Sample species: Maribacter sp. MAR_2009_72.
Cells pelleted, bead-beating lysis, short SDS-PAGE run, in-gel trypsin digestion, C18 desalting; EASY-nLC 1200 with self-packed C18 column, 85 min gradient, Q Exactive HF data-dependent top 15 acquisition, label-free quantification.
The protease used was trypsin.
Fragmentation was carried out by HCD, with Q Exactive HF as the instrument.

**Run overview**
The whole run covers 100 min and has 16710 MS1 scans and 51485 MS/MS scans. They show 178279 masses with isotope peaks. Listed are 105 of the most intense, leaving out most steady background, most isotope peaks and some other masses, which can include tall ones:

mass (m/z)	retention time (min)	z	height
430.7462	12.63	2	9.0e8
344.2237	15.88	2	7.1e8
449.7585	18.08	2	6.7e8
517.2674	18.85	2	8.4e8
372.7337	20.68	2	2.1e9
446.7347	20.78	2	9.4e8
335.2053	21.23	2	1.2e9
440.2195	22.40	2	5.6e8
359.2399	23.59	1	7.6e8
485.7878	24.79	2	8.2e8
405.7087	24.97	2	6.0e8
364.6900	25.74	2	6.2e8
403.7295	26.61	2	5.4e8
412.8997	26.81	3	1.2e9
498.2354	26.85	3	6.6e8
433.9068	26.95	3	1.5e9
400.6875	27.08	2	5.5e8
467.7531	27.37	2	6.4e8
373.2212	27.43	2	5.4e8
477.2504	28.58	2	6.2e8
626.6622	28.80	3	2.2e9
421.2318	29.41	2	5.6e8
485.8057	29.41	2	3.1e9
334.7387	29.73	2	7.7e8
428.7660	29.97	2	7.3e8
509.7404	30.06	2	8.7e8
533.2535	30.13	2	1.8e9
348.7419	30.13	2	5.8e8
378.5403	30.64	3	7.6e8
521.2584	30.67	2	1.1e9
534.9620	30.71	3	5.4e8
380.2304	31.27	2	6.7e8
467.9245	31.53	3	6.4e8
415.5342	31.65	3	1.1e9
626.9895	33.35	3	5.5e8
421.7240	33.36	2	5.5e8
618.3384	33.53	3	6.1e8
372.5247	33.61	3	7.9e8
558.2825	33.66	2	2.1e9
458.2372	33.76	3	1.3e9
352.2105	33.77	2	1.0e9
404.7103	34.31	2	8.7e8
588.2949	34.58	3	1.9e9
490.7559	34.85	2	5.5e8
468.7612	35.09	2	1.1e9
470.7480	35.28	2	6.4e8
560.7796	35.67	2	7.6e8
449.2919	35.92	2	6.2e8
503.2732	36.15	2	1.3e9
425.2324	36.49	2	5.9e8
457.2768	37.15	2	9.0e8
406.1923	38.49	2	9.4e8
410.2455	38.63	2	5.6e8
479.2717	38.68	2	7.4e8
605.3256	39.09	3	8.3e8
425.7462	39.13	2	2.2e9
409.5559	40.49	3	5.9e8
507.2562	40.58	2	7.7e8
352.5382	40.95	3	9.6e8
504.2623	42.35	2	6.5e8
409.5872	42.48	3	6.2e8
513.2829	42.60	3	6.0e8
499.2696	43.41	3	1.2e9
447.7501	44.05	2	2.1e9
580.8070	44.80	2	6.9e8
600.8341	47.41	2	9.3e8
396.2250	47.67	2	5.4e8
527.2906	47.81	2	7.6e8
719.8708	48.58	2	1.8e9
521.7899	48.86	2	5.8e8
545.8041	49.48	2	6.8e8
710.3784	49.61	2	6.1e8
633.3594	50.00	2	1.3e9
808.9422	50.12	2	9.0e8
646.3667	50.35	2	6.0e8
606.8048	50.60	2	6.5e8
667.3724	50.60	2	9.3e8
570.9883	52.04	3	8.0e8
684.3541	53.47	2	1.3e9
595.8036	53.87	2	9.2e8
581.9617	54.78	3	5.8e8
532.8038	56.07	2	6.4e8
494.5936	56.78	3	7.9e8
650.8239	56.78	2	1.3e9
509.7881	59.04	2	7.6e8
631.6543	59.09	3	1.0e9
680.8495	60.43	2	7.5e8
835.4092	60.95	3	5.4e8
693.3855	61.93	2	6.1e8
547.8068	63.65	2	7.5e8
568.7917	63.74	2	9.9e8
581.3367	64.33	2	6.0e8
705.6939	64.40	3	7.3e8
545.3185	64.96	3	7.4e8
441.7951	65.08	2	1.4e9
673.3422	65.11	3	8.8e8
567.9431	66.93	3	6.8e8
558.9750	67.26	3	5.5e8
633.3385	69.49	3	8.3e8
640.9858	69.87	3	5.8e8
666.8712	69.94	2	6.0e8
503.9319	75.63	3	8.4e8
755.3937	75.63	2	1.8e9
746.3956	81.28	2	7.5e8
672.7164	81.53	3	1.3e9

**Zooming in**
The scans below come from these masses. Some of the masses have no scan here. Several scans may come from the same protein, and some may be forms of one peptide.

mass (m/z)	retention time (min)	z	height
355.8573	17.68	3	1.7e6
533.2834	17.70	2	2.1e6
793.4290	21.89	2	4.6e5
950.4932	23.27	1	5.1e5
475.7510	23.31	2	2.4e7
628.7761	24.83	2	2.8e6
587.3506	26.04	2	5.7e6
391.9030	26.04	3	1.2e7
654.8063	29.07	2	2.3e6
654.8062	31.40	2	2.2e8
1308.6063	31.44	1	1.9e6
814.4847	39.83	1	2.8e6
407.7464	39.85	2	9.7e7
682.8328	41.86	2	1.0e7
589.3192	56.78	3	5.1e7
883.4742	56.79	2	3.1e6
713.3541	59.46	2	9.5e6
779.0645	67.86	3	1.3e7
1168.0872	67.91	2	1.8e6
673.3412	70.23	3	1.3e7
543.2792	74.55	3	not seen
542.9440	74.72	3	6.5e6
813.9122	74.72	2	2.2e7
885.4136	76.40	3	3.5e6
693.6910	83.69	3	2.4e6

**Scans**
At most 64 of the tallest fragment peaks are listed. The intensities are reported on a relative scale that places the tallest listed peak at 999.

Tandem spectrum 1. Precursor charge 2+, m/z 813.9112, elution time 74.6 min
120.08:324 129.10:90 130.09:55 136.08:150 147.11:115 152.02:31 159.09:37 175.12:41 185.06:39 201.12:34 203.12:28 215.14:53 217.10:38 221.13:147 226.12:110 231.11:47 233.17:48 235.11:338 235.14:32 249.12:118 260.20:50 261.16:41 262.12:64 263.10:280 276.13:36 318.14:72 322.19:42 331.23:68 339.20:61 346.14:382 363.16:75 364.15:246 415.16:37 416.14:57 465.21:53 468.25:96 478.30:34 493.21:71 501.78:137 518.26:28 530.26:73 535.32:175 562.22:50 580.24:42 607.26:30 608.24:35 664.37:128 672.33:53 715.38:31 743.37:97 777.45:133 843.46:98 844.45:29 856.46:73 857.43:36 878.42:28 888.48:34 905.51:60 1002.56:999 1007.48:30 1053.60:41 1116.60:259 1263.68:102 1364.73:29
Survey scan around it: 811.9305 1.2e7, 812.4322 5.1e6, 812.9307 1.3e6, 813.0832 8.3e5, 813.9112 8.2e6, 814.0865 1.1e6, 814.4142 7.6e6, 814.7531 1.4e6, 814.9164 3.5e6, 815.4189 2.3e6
Call: DFTFNPQLEGFAIK
Conf.: very high
Peak labels: 120.08 [immonium F]; 129.10 [y(1)-H2O]; 130.09 [y(1)-NH3]; 147.11 [y(1)]; 221.13 [int(FT-CO)]; 226.12 [int(PQ)]; 231.11 [int(FT-H2O)]; 235.11 [a(2)]; 249.12 [int(FT)]; 260.20 [y(2)]; 262.12 [int(FN)]; 263.10 [b(2)]; 276.13 [int(GFA)]; 331.23 [y(3)]; 339.20 [int(PQL)]; 346.14 [b(3)-H2O]; 363.16 [int(TFN)]; 364.15 [b(3)]; 468.25 [int(PQLE)]; 478.30 [y(4)]; 493.21 [b(4)-H2O]; 501.78 [y(9) 2+]; 535.32 [y(5)]; 607.26 [b(5)-H2O]; 608.24 [b(5)-NH3]; 664.37 [y(6)]; 777.45 [y(7)]; 888.48 [y(8)-NH3]; 905.51 [y(8)]; 1002.56 [y(9)]; 1116.60 [y(10)]; 1263.68 [y(11)]; 1364.73 [y(12)]

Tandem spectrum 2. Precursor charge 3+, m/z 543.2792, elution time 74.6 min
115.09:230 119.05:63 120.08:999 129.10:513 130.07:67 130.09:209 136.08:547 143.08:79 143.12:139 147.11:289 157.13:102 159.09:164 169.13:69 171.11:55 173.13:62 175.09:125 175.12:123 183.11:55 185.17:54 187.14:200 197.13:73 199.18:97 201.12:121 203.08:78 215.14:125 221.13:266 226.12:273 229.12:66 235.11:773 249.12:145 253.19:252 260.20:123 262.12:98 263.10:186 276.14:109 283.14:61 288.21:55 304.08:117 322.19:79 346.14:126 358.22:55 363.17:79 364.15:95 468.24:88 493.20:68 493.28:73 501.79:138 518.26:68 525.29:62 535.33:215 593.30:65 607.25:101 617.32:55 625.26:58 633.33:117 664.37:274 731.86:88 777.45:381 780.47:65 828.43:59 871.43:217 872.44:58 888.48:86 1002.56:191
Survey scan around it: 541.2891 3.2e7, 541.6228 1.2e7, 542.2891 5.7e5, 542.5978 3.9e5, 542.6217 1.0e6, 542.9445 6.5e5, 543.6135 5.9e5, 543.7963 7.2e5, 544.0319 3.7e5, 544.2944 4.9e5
Call: DFTFNPQLEGFAIK with an M+1 precursor
Conf.: very high
Peak labels: 120.08 [immonium F]; 129.10 [y(1)-H2O]; 130.09 [y(1)-NH3]; 147.11 [y(1)]; 221.13 [int(FT-CO)]; 226.12 [int(PQ)]; 235.11 [a(2)]; 249.12 [int(FT)]; 260.20 [y(2)]; 262.12 [int(FN)]; 263.10 [b(2)]; 276.14 [int(GFA)]; 346.14 [b(3)-H2O]; 363.17 [int(TFN)]; 364.15 [b(3)]; 468.24 [int(PQLE)]; 493.20 [b(4)-H2O]; 493.28 [y(9)-NH3 2+]; 501.79 [y(9) 2+]; 535.33 [y(5)]; 607.25 [b(5)-H2O]; 625.26 [b(5)]; 664.37 [y(6)]; 777.45 [y(7)]; 888.48 [y(8)-NH3]; 1002.56 [y(9)]

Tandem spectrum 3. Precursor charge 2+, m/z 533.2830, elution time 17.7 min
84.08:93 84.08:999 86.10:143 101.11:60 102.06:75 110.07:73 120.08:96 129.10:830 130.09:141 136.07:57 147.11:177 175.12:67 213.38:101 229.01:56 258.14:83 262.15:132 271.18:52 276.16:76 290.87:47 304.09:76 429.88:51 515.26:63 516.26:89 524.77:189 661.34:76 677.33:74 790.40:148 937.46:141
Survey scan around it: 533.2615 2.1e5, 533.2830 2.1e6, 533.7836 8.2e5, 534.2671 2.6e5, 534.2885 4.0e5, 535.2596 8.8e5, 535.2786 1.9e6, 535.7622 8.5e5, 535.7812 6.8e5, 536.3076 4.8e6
Call: KFENASIEK
Conf.: very high
Peak labels: 84.08 [immonium K-NH3]; 86.10 [immonium L/I]; 101.11 [a(1)]; 102.06 [immonium E]; 120.08 [immonium F]; 129.10 [y(1)-H2O]; 130.09 [y(1)-NH3]; 147.11 [y(1)]; 258.14 [y(2)-H2O]; 276.16 [y(2)]; 524.77 [precursor-NH3 2+]; 661.34 [y(6)]; 677.33 [b(6)]; 937.46 [y(8)]

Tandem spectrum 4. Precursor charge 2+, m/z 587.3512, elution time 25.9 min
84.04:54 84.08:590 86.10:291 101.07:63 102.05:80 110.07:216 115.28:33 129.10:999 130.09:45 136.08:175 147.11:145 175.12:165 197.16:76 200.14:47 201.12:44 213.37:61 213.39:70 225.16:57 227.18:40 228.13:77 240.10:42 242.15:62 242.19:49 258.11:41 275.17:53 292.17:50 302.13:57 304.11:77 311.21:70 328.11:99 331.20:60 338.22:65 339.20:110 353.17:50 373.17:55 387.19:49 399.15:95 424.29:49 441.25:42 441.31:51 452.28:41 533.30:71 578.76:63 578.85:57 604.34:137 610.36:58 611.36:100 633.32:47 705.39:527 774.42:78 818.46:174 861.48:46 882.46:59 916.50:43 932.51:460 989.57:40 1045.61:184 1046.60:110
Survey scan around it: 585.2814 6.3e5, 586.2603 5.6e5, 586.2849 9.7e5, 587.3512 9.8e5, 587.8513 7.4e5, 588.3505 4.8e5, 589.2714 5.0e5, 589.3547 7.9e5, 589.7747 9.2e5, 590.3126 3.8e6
Call: KLNITAATVSR
Conf.: very high
Peak labels: 84.08 [immonium K-NH3]; 86.10 [immonium L/I]; 175.12 [y(1)]; 225.16 [b(2)-NH3]; 242.19 [b(2)]; 338.22 [b(3)-H2O]; 339.20 [b(3)-NH3]; 452.28 [b(4)-NH3]; 533.30 [y(5)]; 604.34 [y(6)]; 705.39 [y(7)]; 818.46 [y(8)]; 932.51 [y(9)]; 1045.61 [y(10)]

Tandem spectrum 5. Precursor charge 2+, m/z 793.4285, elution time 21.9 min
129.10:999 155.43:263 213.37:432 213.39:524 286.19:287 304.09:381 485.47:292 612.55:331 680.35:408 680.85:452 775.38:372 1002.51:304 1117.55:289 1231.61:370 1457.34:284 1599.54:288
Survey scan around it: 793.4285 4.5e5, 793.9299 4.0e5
Call: LLKNDQVVQEGNTK
Conf.: high
Peak labels: 129.10 [y(1)-H2O]; 680.35 [y(12) 2+]; 680.85 [y(12) 2+ iso1]; 775.38 [y(7)]; 1002.51 [y(9)]; 1117.55 [y(10)]; 1231.61 [y(11)]

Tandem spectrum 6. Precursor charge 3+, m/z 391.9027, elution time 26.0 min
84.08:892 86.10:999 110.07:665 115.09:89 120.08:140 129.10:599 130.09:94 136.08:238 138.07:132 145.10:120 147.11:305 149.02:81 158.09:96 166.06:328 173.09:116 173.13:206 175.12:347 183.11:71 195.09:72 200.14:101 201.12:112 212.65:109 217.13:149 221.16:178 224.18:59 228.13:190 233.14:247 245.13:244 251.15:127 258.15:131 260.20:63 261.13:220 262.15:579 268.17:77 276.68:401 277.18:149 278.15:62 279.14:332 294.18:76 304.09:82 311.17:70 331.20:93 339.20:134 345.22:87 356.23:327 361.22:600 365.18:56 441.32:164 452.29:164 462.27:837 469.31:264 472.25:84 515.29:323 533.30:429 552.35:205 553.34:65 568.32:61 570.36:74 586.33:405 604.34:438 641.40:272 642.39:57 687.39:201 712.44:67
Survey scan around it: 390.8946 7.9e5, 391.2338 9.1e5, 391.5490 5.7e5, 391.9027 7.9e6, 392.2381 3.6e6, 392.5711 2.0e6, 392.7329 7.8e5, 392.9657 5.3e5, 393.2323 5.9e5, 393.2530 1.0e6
Same neutral mass as scan 4, in a different charge state and at about the same time. Recurring here: that scan's y(1), y(5) and y(6).
Call: KLNITAATVSR
Conf.: very high
Peak labels: 84.08 [immonium K-NH3]; 86.10 [immonium L/I]; 145.10 [int(TA-CO)]; 158.09 [y(1)-NH3]; 173.09 [int(TA)]; 173.13 [int(TV-CO)]; 175.12 [y(1)]; 183.11 [int(TV-H2O)]; 200.14 [int(LN-CO)]; 201.12 [int(TV)]; 224.18 [b(2)-H2O]; 228.13 [int(LN)]; 245.13 [y(2)-NH3]; 258.15 [y(5)-H2O 2+]; 262.15 [y(2)]; 276.68 [b(5)-H2O 2+]; 339.20 [b(3)-NH3]; 356.23 [b(3)]; 361.22 [y(3)]; 441.32 [a(4)]; 452.29 [b(4)-NH3]; 462.27 [y(4)]; 469.31 [b(4)]; 515.29 [y(5)-H2O]; 533.30 [y(5)]; 552.35 [b(5)-H2O]; 570.36 [b(5)]; 586.33 [y(6)-H2O]; 604.34 [y(6)]; 641.40 [b(6)]; 687.39 [y(7)-H2O]; 712.44 [b(7)]

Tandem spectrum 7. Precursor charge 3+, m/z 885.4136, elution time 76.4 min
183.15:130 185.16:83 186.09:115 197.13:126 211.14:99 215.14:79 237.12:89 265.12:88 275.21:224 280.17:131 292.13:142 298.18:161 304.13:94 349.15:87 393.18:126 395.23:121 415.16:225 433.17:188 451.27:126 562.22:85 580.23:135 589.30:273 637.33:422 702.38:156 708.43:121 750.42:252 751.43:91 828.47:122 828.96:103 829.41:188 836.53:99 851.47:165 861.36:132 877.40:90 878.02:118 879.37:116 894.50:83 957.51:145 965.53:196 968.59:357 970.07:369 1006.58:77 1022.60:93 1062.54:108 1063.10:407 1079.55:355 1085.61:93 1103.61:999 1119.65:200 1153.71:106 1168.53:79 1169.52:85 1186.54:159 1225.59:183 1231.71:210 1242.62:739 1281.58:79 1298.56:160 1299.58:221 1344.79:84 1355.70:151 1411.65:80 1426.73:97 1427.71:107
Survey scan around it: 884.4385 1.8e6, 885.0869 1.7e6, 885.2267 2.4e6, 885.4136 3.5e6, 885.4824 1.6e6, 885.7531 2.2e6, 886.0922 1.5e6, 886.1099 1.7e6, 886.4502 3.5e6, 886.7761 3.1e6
Call: ELKDDDYYGQAIYNNTIGEYLR with an M+1 precursor
Conf.: high
Peak labels: 215.14 [a(2)]; 349.15 [int(YGQ)]; 451.27 [y(3)]; 637.33 [y(5)]; 750.42 [y(6)]; 851.47 [y(7)]; 861.36 [b(7)-H2O]; 879.37 [b(7)]; 1062.54 [y(9)-NH3]; 1079.55 [y(9)]; 1225.59 [y(10)-NH3]; 1242.62 [y(10)]; 1298.56 [b(11)]; 1355.70 [y(11)]; 1411.65 [b(12)]; 1426.73 [y(12)]

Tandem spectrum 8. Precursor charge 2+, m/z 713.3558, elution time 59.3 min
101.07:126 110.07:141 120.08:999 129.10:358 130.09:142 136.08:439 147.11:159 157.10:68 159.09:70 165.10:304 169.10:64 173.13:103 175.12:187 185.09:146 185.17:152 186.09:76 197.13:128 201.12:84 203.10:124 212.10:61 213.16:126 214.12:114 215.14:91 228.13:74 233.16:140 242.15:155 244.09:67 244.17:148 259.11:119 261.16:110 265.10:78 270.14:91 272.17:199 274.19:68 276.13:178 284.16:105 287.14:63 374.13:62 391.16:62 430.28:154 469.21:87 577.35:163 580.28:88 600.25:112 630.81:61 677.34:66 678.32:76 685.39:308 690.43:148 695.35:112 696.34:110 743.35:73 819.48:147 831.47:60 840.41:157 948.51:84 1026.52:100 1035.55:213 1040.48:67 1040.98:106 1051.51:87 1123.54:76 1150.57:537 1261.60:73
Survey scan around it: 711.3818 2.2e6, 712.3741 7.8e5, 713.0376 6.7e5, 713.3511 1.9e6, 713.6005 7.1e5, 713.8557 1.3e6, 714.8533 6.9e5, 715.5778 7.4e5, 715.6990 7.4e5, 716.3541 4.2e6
Call: FQDSEELFGVVR
Conf.: very high
Peak labels: 101.07 [immonium Q]; 120.08 [immonium F]; 175.12 [y(1)]; 259.11 [b(2)-NH3]; 274.19 [y(2)]; 276.13 [b(2)]; 374.13 [b(3)-NH3]; 391.16 [b(3)]; 430.28 [y(4)]; 577.35 [y(5)]; 630.81 [y(11)-H2O 2+]; 690.43 [y(6)]; 819.48 [y(7)]; 948.51 [y(8)]; 1035.55 [y(9)]; 1150.57 [y(10)]; 1261.60 [y(11)-NH3]

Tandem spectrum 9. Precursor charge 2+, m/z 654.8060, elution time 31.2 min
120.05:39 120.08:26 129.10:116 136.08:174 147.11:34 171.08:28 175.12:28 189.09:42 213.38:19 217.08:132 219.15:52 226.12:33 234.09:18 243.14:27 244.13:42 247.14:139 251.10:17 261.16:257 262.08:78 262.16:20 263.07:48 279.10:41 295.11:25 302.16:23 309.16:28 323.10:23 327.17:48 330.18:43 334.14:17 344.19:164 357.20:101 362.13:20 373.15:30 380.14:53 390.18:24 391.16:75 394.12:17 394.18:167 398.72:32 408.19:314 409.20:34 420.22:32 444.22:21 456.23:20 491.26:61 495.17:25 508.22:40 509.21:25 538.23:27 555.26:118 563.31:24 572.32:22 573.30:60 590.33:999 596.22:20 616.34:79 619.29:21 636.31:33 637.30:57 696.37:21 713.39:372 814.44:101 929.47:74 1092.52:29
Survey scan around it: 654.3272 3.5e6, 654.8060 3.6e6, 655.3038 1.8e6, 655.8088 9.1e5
Call: TDYDTPPVSASR
Conf.: very high
Peak labels: 136.08 [immonium Y]; 175.12 [y(1)]; 189.09 [a(2)]; 217.08 [b(2)]; 262.16 [y(2)]; 357.20 [y(7) 2+]; 362.13 [b(3)-H2O]; 380.14 [b(3)]; 394.12 [int(DYD)]; 398.72 [y(8)-H2O 2+]; 420.22 [y(4)]; 456.23 [y(9)-H2O 2+]; 495.17 [b(4)]; 596.22 [b(5)]; 616.34 [y(6)]; 696.37 [y(7)-NH3]; 713.39 [y(7)]; 814.44 [y(8)]; 929.47 [y(9)]; 1092.52 [y(10)]

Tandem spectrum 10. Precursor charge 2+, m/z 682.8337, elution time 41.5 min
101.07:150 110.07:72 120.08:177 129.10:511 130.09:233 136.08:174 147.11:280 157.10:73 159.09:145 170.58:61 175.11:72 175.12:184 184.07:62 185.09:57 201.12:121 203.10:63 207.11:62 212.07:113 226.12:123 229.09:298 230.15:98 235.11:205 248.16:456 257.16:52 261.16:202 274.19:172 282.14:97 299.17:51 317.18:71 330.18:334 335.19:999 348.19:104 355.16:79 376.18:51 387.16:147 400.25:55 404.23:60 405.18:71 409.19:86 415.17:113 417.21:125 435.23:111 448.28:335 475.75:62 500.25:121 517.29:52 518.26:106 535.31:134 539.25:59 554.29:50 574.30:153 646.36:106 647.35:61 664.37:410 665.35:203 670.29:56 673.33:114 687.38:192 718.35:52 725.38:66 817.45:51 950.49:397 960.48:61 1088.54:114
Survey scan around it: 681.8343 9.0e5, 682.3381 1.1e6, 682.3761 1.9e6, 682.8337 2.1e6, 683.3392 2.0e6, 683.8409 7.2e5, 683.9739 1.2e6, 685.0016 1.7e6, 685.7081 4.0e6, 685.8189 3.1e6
Call: NNWPQSATAFTK
Conf.: high
Peak labels: 101.07 [immonium Q]; 120.08 [immonium F]; 129.10 [y(1)-H2O]; 130.09 [y(1)-NH3]; 147.11 [y(1)]; 159.09 [immonium W]; 212.07 [b(2)-NH3]; 229.09 [b(2)]; 230.15 [y(2)-H2O]; 248.16 [y(2)]; 415.17 [b(3)]; 475.75 [y(9) 2+]; 725.38 [y(7)]; 950.49 [y(9)]

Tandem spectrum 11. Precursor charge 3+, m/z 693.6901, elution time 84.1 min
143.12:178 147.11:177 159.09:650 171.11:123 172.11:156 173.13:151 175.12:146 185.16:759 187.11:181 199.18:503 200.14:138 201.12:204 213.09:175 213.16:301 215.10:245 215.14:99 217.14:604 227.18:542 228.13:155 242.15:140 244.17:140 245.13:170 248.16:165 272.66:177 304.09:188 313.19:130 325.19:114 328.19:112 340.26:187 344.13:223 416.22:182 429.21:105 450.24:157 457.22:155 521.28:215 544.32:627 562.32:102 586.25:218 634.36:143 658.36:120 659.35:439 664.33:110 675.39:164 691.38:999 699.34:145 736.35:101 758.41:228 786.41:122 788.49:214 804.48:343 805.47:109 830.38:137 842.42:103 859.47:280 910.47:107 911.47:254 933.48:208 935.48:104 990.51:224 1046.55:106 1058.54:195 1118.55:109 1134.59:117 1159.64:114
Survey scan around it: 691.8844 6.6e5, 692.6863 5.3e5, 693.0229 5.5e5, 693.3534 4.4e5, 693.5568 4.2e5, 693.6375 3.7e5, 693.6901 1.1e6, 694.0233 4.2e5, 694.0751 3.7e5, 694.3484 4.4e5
Call: unidentified
Some peaks fit a peptide that may have been co-isolated: MLPDMIEIGSWIGLAAMTK/3 at m/z 693.03, with 147.11 [y(1)]; 245.13 [b(2)]; 248.16 [y(2)]; 450.24 [y(4)]; 521.28 [y(5)]; 634.36 [y(6)]; 691.38 [y(7)]; 830.38 [b(7)]; 1134.59 [y(11)]

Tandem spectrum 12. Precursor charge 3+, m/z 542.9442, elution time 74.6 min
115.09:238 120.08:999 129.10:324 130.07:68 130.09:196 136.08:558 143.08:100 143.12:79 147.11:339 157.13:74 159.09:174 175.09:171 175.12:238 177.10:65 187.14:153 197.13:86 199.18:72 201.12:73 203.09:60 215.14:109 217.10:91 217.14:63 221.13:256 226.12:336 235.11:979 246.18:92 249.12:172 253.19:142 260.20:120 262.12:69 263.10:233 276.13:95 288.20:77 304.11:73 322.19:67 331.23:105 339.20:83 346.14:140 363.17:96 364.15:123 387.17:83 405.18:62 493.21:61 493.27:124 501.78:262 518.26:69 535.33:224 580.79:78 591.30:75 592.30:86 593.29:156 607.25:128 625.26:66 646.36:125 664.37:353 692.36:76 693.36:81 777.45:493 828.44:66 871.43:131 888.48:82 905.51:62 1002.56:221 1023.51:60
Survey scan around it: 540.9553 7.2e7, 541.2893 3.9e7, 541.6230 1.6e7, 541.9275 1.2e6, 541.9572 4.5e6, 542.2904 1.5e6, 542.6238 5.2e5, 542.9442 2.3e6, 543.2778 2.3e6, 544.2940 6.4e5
The same neutral mass as scan 1, at another charge and at about the same time. The peaks in common include scan 1's y(2), y(3), y(5), y(6), y(7), y(8), y(9) and y(9) 2+.
Call: DFTFNPQLEGFAIK
Conf.: very high
Peak labels: 120.08 [immonium F]; 129.10 [y(1)-H2O]; 130.09 [y(1)-NH3]; 147.11 [y(1)]; 221.13 [int(FT-CO)]; 226.12 [int(PQ)]; 235.11 [a(2)]; 249.12 [int(FT)]; 260.20 [y(2)]; 262.12 [int(FN)]; 263.10 [b(2)]; 276.13 [int(GFA)]; 331.23 [y(3)]; 339.20 [int(PQL)]; 346.14 [b(3)-H2O]; 363.17 [int(TFN)]; 364.15 [b(3)]; 405.18 [int(EGFA)]; 493.21 [b(4)-H2O]; 493.27 [y(9)-NH3 2+]; 501.78 [y(9) 2+]; 535.33 [y(5)]; 607.25 [b(5)-H2O]; 625.26 [b(5)]; 646.36 [y(6)-H2O]; 664.37 [y(6)]; 777.45 [y(7)]; 888.48 [y(8)-NH3]; 905.51 [y(8)]; 1002.56 [y(9)]

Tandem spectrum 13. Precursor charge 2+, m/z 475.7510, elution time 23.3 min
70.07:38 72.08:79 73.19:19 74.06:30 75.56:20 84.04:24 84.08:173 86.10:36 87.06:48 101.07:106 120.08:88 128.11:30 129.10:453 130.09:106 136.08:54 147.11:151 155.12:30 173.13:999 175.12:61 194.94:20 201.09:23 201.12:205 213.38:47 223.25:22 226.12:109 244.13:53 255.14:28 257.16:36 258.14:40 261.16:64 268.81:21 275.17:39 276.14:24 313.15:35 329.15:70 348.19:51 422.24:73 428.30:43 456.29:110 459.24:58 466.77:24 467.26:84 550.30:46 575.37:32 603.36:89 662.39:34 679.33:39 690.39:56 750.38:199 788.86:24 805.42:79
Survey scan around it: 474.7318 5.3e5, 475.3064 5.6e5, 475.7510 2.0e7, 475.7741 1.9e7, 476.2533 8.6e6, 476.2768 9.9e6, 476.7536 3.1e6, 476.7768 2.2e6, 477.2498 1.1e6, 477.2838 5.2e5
Call: TVAEQFQK
Conf.: very high
Peak labels: 72.08 [immonium V]; 74.06 [a(1)]; 84.04 [immonium E-H2O]; 84.08 [immonium K-NH3]; 101.07 [immonium Q]; 120.08 [immonium F]; 129.10 [y(1)-H2O]; 130.09 [y(1)-NH3]; 147.11 [y(1)]; 173.13 [a(2)]; 201.09 [int(AE)]; 201.12 [b(2)]; 257.16 [y(2)-H2O]; 258.14 [y(2)-NH3]; 275.17 [y(2)]; 276.14 [int(QF)]; 329.15 [int(AEQ)]; 422.24 [y(3)]; 550.30 [y(4)]; 679.33 [y(5)]; 750.38 [y(6)]

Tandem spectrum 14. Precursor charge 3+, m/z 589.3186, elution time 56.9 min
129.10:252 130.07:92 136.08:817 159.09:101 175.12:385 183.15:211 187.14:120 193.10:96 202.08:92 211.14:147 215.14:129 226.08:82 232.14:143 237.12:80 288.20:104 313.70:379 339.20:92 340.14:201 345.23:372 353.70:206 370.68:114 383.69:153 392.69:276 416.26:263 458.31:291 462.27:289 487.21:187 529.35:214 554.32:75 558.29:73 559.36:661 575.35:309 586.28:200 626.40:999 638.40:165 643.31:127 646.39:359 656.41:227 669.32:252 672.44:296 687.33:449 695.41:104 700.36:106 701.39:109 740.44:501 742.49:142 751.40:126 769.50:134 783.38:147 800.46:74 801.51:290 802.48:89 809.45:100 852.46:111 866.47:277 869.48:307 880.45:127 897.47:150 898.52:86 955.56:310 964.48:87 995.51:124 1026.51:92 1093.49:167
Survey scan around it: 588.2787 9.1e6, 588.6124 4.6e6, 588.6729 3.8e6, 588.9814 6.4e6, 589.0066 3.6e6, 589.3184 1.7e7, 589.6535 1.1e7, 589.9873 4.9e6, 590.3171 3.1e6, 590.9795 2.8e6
Call: MAHFVTPLENPLQIR
Conf.: very high
From: Large ribosomal subunit protein uL29 (rpmC, A0A223V1S5, Maribacter cobaltidurans)
Peak labels: 175.12 [y(1)]; 288.20 [y(2)]; 313.70 [y(5) 2+]; 339.20 [int(PLQ)]; 340.14 [b(3)]; 383.69 [b(7)-H2O 2+]; 392.69 [b(7) 2+]; 416.26 [y(3)]; 487.21 [b(4)]; 529.35 [y(4)]; 558.29 [a(5)]; 586.28 [b(5)]; 626.40 [y(5)]; 669.32 [b(6)-H2O]; 687.33 [b(6)]; 740.44 [y(6)]; 809.45 [y(14)-NH3 2+]; 852.46 [y(7)-NH3]; 869.48 [y(7)]; 897.47 [b(8)]; 1026.51 [b(9)]

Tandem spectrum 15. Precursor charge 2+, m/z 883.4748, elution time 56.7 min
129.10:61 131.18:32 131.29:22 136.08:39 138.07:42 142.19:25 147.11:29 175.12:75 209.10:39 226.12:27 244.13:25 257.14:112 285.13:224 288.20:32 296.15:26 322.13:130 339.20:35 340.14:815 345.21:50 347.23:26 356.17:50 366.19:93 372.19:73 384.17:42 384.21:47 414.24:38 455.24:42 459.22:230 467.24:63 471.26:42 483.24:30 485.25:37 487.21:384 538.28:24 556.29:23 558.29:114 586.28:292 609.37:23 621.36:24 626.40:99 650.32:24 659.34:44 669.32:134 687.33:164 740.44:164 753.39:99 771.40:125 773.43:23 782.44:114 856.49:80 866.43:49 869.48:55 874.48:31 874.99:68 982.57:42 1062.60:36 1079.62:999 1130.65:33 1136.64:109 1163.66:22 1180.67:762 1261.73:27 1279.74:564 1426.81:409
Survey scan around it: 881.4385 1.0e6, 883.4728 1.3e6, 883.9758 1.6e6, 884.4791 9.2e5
The same neutral mass as scan 14, at another charge and at about the same time. Recurring here: that scan's b(4), b(5), b(6), y(1), y(2), y(5), y(6) and y(7).
Call: MAHFVTPLENPLQIR
Conf.: very high
From: Large ribosomal subunit protein uL29 (rpmC, A0A223V1S5, Maribacter cobaltidurans)
Peak labels: 175.12 [y(1)]; 209.10 [int(AH)]; 257.14 [int(HF-CO)]; 285.13 [int(HF)]; 288.20 [y(2)]; 322.13 [b(3)-H2O]; 339.20 [int(PLQ)]; 340.14 [b(3)]; 356.17 [int(AHF)]; 384.21 [int(HFV)]; 455.24 [int(AHFV)]; 459.22 [a(4)]; 485.25 [int(HFVT)]; 487.21 [b(4)]; 558.29 [a(5)]; 586.28 [b(5)]; 609.37 [y(5)-NH3]; 626.40 [y(5)]; 669.32 [b(6)-H2O]; 687.33 [b(6)]; 740.44 [y(6)]; 773.43 [y(13)-H2O 2+]; 782.44 [y(13) 2+]; 869.48 [y(7)]; 874.48 [precursor-H2O 2+]; 982.57 [y(8)]; 1062.60 [y(9)-NH3]; 1079.62 [y(9)]; 1180.67 [y(10)]; 1261.73 [y(11)-H2O]; 1279.74 [y(11)]; 1426.81 [y(12)]

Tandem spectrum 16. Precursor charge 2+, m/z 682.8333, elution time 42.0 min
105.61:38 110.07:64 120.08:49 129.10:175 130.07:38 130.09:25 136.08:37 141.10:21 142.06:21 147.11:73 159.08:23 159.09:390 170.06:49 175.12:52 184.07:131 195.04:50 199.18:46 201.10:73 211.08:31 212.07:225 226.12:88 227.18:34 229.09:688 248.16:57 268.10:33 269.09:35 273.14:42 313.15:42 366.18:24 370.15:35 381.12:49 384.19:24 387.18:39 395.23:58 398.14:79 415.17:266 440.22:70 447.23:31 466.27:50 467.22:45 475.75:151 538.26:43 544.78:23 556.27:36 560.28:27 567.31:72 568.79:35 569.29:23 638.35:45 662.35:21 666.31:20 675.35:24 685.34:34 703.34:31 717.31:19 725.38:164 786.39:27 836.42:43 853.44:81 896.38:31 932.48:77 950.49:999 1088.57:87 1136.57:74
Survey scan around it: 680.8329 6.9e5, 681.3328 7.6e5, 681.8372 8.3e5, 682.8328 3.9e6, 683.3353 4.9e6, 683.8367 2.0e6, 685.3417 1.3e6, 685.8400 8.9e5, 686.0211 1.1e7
Same precursor as scan 10. The peaks in common include that scan's b(2), b(3), y(1), y(2), y(7), y(9) and y(9) 2+.
Call: NNWPQSATAFTK
Conf.: very high
Peak labels: 120.08 [immonium F]; 129.10 [y(1)-H2O]; 130.09 [y(1)-NH3]; 147.11 [y(1)]; 159.08 [int(SA)]; 159.09 [immonium W]; 201.10 [a(2)]; 211.08 [b(2)-H2O]; 212.07 [b(2)-NH3]; 226.12 [int(PQ)]; 229.09 [b(2)]; 248.16 [y(2)]; 313.15 [int(PQS)]; 384.19 [int(PQSA)]; 387.18 [a(3)]; 395.23 [y(3)]; 398.14 [b(3)-NH3]; 415.17 [b(3)]; 466.27 [y(4)]; 475.75 [y(9) 2+]; 556.27 [int(PQSATA)]; 567.31 [y(5)]; 568.79 [y(10) 2+]; 638.35 [y(6)]; 725.38 [y(7)]; 836.42 [y(8)-NH3]; 853.44 [y(8)]; 932.48 [y(9)-H2O]; 950.49 [y(9)]; 1136.57 [y(10)]

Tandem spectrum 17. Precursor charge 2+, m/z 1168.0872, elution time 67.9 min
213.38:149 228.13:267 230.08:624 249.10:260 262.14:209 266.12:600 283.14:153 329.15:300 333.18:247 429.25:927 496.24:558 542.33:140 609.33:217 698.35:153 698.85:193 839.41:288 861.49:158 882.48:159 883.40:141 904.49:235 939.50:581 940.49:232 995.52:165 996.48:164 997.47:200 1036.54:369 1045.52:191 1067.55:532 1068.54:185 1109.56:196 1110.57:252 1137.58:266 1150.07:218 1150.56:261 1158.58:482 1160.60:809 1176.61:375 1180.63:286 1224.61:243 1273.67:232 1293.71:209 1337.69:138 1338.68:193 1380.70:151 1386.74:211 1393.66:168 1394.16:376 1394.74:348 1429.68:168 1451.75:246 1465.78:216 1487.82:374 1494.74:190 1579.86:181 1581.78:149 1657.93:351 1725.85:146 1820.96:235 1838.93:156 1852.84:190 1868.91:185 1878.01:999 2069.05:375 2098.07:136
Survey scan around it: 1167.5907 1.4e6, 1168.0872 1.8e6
Call: HQSLTSNDILTNAVTEIYADK with an M+2 precursor
Conf.: moderate
Other possibilities: HQSLTSNDILTN[+0.9840]AVTEIYADK with an M+1 precursor, very low
Peak labels under the best match: 249.10 [b(2)-NH3]; 262.14 [y(2)]; 266.12 [b(2)]; 333.18 [y(3)]; 496.24 [y(4)]; 609.33 [y(5)]; 698.35 [b(13) 2+]; 698.85 [b(13) 2+ iso1]; 839.41 [y(7)]; 883.40 [b(8)]; 996.48 [b(9)]; 1036.54 [b(19) 2+]; 1109.56 [b(10)]; 1110.57 [b(10) iso1]; 1158.58 [precursor-NH3 2+]; 1224.61 [y(11)]; 1337.69 [y(12)]; 1494.74 [b(14)]

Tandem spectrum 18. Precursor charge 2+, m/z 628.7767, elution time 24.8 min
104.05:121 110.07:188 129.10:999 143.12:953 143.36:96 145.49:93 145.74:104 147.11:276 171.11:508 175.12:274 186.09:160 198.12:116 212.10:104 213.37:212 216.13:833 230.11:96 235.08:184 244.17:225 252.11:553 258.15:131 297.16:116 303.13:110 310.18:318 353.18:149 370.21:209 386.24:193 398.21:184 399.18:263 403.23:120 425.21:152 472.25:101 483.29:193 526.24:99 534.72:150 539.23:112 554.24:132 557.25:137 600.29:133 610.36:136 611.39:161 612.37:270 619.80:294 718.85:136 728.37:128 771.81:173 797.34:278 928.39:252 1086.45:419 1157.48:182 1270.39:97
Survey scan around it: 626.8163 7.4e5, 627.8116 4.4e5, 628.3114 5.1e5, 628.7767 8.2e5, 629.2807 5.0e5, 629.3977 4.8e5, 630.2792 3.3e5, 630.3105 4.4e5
Call: VAGTMNEEDYK
Conf.: very high
Peak labels: 104.05 [immonium M]; 129.10 [y(1)-H2O]; 143.12 [a(2)]; 147.11 [y(1)]; 171.11 [b(2)]; 212.10 [int(AGT-H2O)]; 230.11 [int(AGT)]; 310.18 [y(2)]; 425.21 [y(3)]; 534.72 [y(9)-H2O 2+]; 554.24 [y(4)]; 557.25 [b(6)-NH3]; 797.34 [y(6)]; 928.39 [y(7)]; 1086.45 [y(9)]; 1157.48 [y(10)]

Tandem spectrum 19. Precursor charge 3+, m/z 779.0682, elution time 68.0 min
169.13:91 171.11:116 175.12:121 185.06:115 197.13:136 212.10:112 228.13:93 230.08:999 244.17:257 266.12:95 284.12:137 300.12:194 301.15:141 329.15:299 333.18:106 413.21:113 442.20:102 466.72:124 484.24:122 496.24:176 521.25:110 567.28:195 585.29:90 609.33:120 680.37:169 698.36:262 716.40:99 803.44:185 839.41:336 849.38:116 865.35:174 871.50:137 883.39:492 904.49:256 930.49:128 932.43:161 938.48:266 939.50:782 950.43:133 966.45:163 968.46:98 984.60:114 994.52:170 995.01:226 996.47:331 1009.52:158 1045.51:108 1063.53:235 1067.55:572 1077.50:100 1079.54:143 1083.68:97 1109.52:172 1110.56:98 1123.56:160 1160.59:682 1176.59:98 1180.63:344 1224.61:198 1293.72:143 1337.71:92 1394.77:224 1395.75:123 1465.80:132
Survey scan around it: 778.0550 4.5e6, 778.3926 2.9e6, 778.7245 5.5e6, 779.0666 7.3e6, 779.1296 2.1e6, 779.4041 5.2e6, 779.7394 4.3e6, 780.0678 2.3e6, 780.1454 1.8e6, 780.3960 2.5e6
Call: HQSLTSNDILTNAVTEIYADK with an M+2 precursor
Conf.: high
Peak labels: 266.12 [b(2)]; 333.18 [y(3)]; 442.20 [b(8) 2+]; 496.24 [y(4)]; 567.28 [b(5)]; 609.33 [y(5)]; 698.36 [b(13) 2+]; 839.41 [y(7)]; 883.39 [b(8)]; 938.48 [y(8)]; 996.47 [b(9)]; 1009.52 [y(9)]; 1123.56 [y(10)]; 1224.61 [y(11)]; 1337.71 [y(12)]

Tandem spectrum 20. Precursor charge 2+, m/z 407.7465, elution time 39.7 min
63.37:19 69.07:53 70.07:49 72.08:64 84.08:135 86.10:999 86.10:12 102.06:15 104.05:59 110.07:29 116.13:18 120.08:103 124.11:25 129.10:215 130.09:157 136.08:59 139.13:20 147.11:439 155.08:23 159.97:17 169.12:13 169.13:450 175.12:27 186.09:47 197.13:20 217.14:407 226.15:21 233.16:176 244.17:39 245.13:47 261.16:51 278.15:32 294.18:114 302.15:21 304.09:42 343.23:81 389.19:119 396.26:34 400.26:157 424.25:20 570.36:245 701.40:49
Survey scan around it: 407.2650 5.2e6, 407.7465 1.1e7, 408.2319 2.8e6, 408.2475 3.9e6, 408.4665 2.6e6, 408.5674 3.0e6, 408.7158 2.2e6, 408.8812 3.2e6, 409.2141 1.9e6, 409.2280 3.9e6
Call: IMGIGPVK
Conf.: very high
Peak labels: 70.07 [immonium P]; 72.08 [immonium V]; 84.08 [immonium K-NH3]; 86.10 [immonium L/I]; 104.05 [immonium M]; 129.10 [y(1)-H2O]; 130.09 [y(1)-NH3]; 147.11 [y(1)]; 155.08 [int(GP)]; 169.13 [int(PV-CO)]; 197.13 [int(PV)]; 217.14 [a(2)]; 245.13 [b(2)]; 302.15 [b(3)]; 343.23 [y(3)]; 400.26 [y(4)]; 570.36 [y(6)]; 701.40 [y(7)]

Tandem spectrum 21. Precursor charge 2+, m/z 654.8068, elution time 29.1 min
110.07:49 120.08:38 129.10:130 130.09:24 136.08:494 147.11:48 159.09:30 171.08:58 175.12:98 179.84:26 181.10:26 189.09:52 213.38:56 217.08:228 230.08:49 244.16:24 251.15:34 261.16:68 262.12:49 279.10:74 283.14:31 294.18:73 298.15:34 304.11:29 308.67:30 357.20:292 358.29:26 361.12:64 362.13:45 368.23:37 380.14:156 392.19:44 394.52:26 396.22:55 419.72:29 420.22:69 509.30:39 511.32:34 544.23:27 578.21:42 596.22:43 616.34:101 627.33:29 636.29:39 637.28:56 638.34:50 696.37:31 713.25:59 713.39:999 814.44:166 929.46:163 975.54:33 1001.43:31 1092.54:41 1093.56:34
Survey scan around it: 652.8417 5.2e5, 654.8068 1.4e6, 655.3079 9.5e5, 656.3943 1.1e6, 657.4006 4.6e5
The same precursor as scan 9, but 2 min earlier. Recurring here: scan 9's y(1), y(4), y(6), y(7), y(7) 2+, y(8), y(9) and y(10).
Call: TDYDTPPVSASR
Conf.: very high
Peak labels: 136.08 [immonium Y]; 175.12 [y(1)]; 189.09 [a(2)]; 217.08 [b(2)]; 279.10 [int(DY)]; 294.18 [int(PPV)]; 308.67 [y(6) 2+]; 357.20 [y(7) 2+]; 362.13 [b(3)-H2O]; 380.14 [b(3)]; 420.22 [y(4)]; 578.21 [b(5)-H2O]; 596.22 [b(5)]; 616.34 [y(6)]; 696.37 [y(7)-NH3]; 713.39 [y(7)]; 814.44 [y(8)]; 929.46 [y(9)]; 1092.54 [y(10)]

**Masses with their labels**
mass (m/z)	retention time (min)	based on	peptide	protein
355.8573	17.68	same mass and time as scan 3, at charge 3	KFENASIEK	-
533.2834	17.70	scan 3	KFENASIEK	-
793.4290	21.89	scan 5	LLKNDQVVQEGNTK	-
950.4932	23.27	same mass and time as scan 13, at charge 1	TVAEQFQK	-
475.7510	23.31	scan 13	TVAEQFQK	-
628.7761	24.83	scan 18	VAGTMNEEDYK	-
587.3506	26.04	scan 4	KLNITAATVSR	-
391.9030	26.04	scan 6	KLNITAATVSR	-
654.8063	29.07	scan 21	TDYDTPPVSASR	-
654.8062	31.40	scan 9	TDYDTPPVSASR	-
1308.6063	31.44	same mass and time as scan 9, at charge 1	TDYDTPPVSASR	-
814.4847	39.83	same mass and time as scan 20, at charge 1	IMGIGPVK	-
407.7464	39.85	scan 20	IMGIGPVK	-
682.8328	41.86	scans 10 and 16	NNWPQSATAFTK	-
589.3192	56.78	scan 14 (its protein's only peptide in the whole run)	MAHFVTPLENPLQIR	rpmC (rests on one peptide)
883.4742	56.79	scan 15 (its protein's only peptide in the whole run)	MAHFVTPLENPLQIR	rpmC (rests on one peptide)
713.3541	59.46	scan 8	FQDSEELFGVVR	-
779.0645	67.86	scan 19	HQSLTSNDILTNAVTEIYADK with an M+2 precursor	-
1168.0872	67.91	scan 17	HQSLTSNDILTNAVTEIYADK with an M+2 precursor (uncertain)	-
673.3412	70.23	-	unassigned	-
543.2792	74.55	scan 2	DFTFNPQLEGFAIK with an M+1 precursor	-
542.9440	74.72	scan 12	DFTFNPQLEGFAIK	-
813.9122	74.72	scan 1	DFTFNPQLEGFAIK	-
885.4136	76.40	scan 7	ELKDDDYYGQAIYNNTIGEYLR with an M+1 precursor	-
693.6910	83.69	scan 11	unassigned	-